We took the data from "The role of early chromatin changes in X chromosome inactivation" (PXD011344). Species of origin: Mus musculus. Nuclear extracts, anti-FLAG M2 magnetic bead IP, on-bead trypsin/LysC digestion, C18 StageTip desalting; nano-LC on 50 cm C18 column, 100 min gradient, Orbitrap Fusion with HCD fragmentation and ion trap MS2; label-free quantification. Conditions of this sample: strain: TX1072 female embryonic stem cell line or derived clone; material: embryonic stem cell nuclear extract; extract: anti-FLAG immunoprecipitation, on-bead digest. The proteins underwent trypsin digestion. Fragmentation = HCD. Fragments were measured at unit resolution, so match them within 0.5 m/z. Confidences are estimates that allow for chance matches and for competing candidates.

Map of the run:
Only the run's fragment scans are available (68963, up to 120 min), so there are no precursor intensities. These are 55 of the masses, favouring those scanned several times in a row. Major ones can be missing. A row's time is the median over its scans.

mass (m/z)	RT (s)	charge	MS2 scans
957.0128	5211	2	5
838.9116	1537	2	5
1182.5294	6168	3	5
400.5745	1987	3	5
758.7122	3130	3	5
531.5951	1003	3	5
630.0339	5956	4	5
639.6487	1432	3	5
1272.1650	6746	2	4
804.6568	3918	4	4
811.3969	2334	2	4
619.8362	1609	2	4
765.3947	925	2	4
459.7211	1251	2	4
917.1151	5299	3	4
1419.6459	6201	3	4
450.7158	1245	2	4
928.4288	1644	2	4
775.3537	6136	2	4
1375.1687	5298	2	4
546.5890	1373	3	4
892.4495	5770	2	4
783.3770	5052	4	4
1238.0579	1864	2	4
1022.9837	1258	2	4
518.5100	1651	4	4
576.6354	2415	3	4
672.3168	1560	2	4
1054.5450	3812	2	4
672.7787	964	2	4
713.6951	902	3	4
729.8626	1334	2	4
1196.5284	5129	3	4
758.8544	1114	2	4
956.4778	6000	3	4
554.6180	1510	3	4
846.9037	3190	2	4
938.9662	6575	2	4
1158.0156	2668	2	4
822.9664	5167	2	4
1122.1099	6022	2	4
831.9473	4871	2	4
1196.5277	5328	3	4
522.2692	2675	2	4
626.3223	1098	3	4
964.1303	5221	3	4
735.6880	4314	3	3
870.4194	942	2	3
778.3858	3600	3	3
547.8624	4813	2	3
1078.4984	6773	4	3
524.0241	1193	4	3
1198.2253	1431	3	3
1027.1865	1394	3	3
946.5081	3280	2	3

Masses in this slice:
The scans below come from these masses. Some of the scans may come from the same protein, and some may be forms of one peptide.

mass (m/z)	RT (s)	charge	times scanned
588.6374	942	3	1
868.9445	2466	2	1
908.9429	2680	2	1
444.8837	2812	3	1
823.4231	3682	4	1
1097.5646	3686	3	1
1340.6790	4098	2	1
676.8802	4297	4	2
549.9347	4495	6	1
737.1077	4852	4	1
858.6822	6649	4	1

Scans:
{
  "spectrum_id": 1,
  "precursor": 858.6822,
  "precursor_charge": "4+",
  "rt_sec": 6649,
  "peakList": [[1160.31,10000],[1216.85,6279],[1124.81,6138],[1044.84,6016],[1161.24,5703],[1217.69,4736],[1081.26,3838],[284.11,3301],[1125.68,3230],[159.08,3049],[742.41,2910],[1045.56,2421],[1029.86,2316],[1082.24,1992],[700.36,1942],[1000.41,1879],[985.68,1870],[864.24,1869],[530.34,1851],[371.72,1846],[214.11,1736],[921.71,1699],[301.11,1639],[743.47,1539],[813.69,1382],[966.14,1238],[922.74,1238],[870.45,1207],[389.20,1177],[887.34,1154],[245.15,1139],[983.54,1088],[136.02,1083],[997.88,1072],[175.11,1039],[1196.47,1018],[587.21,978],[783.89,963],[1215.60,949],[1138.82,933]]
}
Peptide: WNPFIDNIIASCSEDTSVRIWEIPDGGLKR
Est. probability: 0.99
Fragment ions: 159.08 -> W immonium | 175.11 -> y1 | 284.11 -> b2-NH3 | 301.11 -> b2 | 371.72 -> y7^2 | 530.34 -> y5 | 742.41 -> y7 | 743.47 -> y7 iso1 | 813.69 -> y14^2 | 864.24 -> y15^2 | 870.45 -> b7-NH3 | 887.34 -> b7 | 921.71 -> y16^2 | 983.54 -> b8-NH3 | 1000.41 -> b8 | 1029.86 -> y18^2 | 1044.84 -> y28^3 | 1081.26 -> y19^2 | 1124.81 -> y20^2 | 1160.31 -> y21^2 | 1215.60 -> b21-H2O^2 | 1216.85 -> y22^2

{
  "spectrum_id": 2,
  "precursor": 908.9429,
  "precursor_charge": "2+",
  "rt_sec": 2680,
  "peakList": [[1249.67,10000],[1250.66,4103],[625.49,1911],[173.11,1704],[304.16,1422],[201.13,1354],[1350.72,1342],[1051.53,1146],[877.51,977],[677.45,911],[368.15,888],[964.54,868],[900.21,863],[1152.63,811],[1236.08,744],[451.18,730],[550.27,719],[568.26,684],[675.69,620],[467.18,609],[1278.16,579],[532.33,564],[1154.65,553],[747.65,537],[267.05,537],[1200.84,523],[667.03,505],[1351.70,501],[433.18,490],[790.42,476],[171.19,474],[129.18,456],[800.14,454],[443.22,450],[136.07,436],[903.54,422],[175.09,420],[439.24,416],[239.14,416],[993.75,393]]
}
Peptide: TVCYTPTSSSISSNLTR
Est. probability: 0.99
Fragment ions: 136.07 -> Y immonium | 173.11 -> a2 | 175.09 -> y1 | 201.13 -> b2 | 304.16 -> b3 | 467.18 -> b4 | 550.27 -> b5-H2O | 568.26 -> b5 | 625.49 -> y12^2 | 667.03 -> y13-H2O^2 | 677.45 -> y6 | 790.42 -> y7 | 877.51 -> y8 | 900.21 -> parent-H2O^2 | 964.54 -> y9 | 1051.53 -> y10 | 1152.63 -> y11 | 1249.67 -> y12 | 1250.66 -> y12 iso1 | 1350.72 -> y13 | 1351.70 -> y13 iso1

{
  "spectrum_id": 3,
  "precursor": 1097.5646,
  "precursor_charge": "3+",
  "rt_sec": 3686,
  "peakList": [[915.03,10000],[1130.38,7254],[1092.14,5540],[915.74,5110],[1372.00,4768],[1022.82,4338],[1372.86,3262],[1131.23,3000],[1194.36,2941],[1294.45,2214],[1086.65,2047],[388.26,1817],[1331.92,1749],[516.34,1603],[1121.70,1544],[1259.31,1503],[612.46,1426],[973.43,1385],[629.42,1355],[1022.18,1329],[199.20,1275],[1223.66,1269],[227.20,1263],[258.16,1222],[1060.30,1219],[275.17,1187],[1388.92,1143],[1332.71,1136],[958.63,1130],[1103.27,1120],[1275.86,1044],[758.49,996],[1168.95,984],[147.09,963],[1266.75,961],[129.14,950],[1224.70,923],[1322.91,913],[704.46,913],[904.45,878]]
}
Peptide: LLFSNEAEKPTTNSYLMQHQESIIQLQK
Est. probability: 0.90
Fragment ions: 129.14 -> y1-H2O | 147.09 -> y1 | 199.20 -> a2 | 227.20 -> b2 | 258.16 -> y2-NH3 | 275.17 -> y2 | 388.26 -> y3 | 516.34 -> y4 | 612.46 -> y10^2 or y5-NH3 | 629.42 -> y5 | 704.46 -> b6 | 904.45 -> b8 | 958.63 -> y8 | 973.43 -> y25^3 | 1022.18 -> y17-H2O^2 or y26^3 | 1086.65 -> y9 | 1103.27 -> b19^2 | 1130.38 -> y19^2 | 1194.36 -> y20^2 | 1223.66 -> y10 | 1224.70 -> y10 iso1 | 1294.45 -> y22^2 | 1331.92 -> b23^2

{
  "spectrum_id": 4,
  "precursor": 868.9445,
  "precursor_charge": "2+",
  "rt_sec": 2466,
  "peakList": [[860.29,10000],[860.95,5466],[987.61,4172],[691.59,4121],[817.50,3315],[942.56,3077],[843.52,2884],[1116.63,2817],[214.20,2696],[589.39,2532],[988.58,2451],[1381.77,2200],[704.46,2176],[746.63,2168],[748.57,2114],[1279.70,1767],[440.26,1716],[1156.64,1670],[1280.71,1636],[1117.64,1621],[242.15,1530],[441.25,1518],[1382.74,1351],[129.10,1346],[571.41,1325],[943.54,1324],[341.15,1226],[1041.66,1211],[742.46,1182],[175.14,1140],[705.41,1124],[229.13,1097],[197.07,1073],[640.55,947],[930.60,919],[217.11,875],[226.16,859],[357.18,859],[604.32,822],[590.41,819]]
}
Peptide: QLSEYEGILDASKQR
Est. probability: 0.99
Fragment ions: 175.14 -> y1 | 214.20 -> a2 | 242.15 -> b2 | 440.26 -> b4-H2O | 571.41 -> y5-H2O | 589.39 -> y5 | 590.41 -> y5 iso1 | 604.32 -> b5-NH3 | 640.55 -> y11^2 | 704.46 -> y6 | 705.41 -> y6 iso1 | 748.57 -> y13^2 | 817.50 -> y7 | 860.29 -> parent-H2O^2 | 930.60 -> y8 | 987.61 -> y9 | 988.58 -> y9 iso1 | 1116.63 -> y10 | 1117.64 -> y10 iso1 | 1279.70 -> y11 | 1280.71 -> y11 iso1

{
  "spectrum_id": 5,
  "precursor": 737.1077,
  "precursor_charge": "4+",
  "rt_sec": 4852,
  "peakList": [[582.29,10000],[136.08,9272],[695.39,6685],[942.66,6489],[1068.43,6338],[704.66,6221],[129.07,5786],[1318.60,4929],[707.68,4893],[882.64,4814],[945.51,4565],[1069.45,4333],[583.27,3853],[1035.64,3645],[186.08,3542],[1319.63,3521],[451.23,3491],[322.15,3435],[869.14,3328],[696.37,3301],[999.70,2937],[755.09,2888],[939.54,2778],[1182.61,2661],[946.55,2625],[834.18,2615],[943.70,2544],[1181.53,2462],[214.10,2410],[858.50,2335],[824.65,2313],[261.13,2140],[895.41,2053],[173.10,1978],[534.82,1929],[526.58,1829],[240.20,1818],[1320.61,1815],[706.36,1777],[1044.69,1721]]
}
Peptide: GDGN(+0.98)IRYYEISTEKPYLSYLMEFR
Est. probability: 0.20
Other candidates: GDGNIRYYEISTEKPYLSYLMEFR as its M+1 isotope (prob. 0.15)
Fragment ions under the best match: 136.08 -> Y immonium | 173.10 -> b2 | 322.15 -> y2 | 451.23 -> y3 | 582.29 -> y4 | 583.27 -> y4 iso1 | 695.39 -> y5 | 696.37 -> y5 iso1 | 858.50 -> y6 | 882.64 -> y14^2 | 945.51 -> y7 | 946.55 -> y7 iso1 | 1035.64 -> b18-H2O^2 | 1044.69 -> b18^2 | 1182.61 -> b10 or b20^2 | 1318.60 -> y10 | 1319.63 -> y10 iso1

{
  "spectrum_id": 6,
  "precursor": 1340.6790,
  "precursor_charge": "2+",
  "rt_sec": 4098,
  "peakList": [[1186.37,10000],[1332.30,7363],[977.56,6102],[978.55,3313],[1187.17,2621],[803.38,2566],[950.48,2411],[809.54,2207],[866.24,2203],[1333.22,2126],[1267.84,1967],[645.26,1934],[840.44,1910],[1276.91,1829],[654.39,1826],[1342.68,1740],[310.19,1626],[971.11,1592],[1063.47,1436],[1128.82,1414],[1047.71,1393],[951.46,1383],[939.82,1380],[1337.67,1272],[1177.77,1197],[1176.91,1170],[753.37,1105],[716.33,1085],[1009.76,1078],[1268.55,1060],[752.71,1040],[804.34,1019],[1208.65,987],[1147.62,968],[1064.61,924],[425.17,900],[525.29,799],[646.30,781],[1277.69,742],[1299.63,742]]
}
Peptide: RVGLVEWHPTTNNILFSAGYDYK
Est. probability: 0.99
Fragment ions: 310.19 -> y2 | 425.17 -> y3 | 525.29 -> b5 | 645.26 -> y5 | 646.30 -> y5 iso1 | 654.39 -> b6 | 716.33 -> y6 | 753.37 -> y13^2 or b13^2 | 803.38 -> y7 | 804.34 -> y7 iso1 | 809.54 -> b14^2 | 840.44 -> b7 | 950.48 -> y8 | 951.46 -> y8 iso1 | 977.56 -> b8 | 978.55 -> b8 iso1 | 1063.47 -> y9 | 1064.61 -> y9 iso1 | 1128.82 -> b20^2 | 1147.62 -> a10 | 1186.37 -> b21^2 | 1267.84 -> b22^2

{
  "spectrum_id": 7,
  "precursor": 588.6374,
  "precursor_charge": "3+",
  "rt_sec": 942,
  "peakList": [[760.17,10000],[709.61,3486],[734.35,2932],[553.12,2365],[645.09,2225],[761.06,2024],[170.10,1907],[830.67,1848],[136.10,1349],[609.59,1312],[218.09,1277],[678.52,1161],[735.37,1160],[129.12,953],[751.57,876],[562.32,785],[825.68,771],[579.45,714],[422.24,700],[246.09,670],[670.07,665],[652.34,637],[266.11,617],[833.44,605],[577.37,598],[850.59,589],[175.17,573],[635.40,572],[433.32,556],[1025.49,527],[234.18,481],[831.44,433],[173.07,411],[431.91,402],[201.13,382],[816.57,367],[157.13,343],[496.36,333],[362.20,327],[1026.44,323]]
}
Peptide: NMTEALLELHGHSRR
Est. probability: 0.99
Fragment ions: 157.13 -> y1-H2O | 175.17 -> y1 | 218.09 -> a2 | 246.09 -> b2 | 431.91 -> y7^2 | 496.36 -> y8^2 | 553.12 -> y9^2 | 609.59 -> y10^2 | 645.09 -> y11^2 | 709.61 -> y12^2 | 760.17 -> y13^2 | 816.57 -> y14-H2O^2 | 825.68 -> y14^2

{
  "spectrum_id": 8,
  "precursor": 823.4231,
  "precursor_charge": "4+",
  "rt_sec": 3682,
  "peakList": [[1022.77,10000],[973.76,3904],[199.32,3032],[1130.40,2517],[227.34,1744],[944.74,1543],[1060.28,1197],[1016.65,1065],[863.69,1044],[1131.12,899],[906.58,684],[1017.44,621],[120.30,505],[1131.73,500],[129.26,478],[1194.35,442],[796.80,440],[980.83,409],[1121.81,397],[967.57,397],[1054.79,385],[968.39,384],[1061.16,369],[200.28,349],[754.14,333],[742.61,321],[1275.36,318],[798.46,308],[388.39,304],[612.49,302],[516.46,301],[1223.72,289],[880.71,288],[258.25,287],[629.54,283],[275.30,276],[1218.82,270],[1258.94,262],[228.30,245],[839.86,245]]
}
The same neutral mass as scan 3, at another charge and at about the same time. Recurring here: scan 3's b2, y2, y3, y4, y5, y10, y19^2 and y20^2.
Peptide: LLFSNEAEKPTTNSYLMQHQESIIQLQK
Est. probability: 0.99
Fragment ions: 199.32 -> a2 | 227.34 -> b2 | 275.30 -> y2 | 388.39 -> y3 | 516.46 -> y4 | 629.54 -> y5 | 742.61 -> y6 | 798.46 -> y13^2 | 980.83 -> y16^2 | 1016.65 -> y26-NH3^3 or y26-H2O^3 | 1060.28 -> y27^3 | 1130.40 -> y19^2 | 1194.35 -> y20^2 | 1223.72 -> y10 | 1258.94 -> y21^2 | 1275.36 -> b22^2

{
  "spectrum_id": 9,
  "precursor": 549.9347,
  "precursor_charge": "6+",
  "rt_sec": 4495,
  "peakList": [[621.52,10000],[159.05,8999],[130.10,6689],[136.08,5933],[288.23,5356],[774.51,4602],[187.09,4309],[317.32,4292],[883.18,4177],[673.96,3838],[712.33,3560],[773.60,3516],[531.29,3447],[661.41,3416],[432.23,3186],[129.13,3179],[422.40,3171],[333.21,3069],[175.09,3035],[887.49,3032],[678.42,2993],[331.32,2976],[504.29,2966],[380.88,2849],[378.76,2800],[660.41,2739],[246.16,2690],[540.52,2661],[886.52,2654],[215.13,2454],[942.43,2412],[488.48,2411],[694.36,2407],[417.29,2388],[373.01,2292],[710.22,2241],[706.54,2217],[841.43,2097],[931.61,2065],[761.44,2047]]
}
Peptide: not identified

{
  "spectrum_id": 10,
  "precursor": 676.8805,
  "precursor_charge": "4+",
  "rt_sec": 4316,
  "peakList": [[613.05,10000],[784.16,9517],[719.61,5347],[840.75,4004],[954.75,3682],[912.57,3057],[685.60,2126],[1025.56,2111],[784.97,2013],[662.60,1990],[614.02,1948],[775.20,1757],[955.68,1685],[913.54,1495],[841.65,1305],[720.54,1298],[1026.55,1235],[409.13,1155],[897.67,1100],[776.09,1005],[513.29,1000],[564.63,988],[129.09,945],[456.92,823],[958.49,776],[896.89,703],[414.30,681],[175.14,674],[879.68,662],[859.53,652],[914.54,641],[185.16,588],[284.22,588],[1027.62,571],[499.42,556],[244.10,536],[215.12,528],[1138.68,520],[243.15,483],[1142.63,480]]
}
Peptide: KSVVVNGIDLLENVPPRTENELLR
Est. probability: 0.99
Fragment ions: 175.14 -> y1 | 414.30 -> b4 | 456.92 -> b9^2 | 513.29 -> b5 or b10^2 | 564.63 -> y9^2 | 613.05 -> y10^2 | 662.60 -> y11^2 | 719.61 -> y12^2 | 775.20 -> y13-H2O^2 or y13-NH3^2 | 784.16 -> y13^2 | 840.75 -> y14^2 | 859.53 -> y23^3 | 896.89 -> y15^2 | 912.57 -> b9 | 913.54 -> b9 iso1 | 954.75 -> y16^2 | 1025.56 -> b10 | 1026.55 -> b10 iso1 | 1138.68 -> b11

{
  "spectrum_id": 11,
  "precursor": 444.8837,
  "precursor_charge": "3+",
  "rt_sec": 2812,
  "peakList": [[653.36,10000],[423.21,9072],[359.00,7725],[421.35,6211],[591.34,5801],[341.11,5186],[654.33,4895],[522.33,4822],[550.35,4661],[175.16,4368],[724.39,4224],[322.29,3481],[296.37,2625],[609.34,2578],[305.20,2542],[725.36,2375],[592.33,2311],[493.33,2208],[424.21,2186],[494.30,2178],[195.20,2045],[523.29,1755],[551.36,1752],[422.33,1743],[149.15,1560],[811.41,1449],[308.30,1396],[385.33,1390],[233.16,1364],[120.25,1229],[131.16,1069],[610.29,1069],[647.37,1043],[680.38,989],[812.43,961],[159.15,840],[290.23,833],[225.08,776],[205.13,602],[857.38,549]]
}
Peptide: HGLDVSACEVFR
Est. probability: 0.99
Fragment ions: 120.25 -> F immonium | 175.16 -> y1 | 195.20 -> b2 | 290.23 -> b3-H2O | 296.37 -> b6-H2O^2 | 305.20 -> b6^2 or y2-NH3 | 308.30 -> b3 | 322.29 -> y2 | 341.11 -> b7^2 | 421.35 -> y3 | 422.33 -> y3 iso1 | 423.21 -> b4 | 424.21 -> b4 iso1 | 522.33 -> b5 | 523.29 -> b5 iso1 | 550.35 -> y4 | 551.36 -> y4 iso1 | 591.34 -> b6-H2O | 592.33 -> b6-H2O iso1 | 609.34 -> b6 | 610.29 -> b6 iso1 | 653.36 -> y5 | 654.33 -> y5 iso1 | 680.38 -> b7 | 724.39 -> y6 | 725.36 -> y6 iso1 | 811.41 -> y7 | 812.43 -> y7 iso1

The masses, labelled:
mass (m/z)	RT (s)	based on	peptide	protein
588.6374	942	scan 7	NMTEALLELHGHSRR	Coro2b
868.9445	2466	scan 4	QLSEYEGILDASKQR	Ssh1
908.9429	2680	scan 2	TVCYTPTSSSISSNLTR	Ssh1
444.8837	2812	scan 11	HGLDVSACEVFR	Coro2b
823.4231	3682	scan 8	LLFSNEAEKPTTNSYLMQHQESIIQLQK	Ssh1
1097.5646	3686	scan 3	LLFSNEAEKPTTNSYLMQHQESIIQLQK	Ssh1
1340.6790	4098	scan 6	RVGLVEWHPTTNNILFSAGYDYK	Coro2b
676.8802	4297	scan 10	KSVVVNGIDLLENVPPRTENELLR	Coro2b
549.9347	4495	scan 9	unknown	-
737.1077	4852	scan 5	GDGN(+0.98)IRYYEISTEKPYLSYLMEFR (only a guess)	Coro2b, if the peptide is right
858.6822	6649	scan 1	WNPFIDNIIASCSEDTSVRIWEIPDGGLKR	Coro2b

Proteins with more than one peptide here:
- Scans 1, 6, 7, 10 and 11: 5 peptides of Coronin-2B (Coro2b, Q8BH44). These scans cover residues 95-161, 328-339 and 417-440 of its 480 residues. Scan 5 may belong here too.
- Scans 2, 3, 4 and 8: 3 peptides of Protein phosphatase Slingshot homolog 1 (Ssh1, Q76I79). These scans cover residues 439-453, 794-821 and 910-926 of its 1042 residues.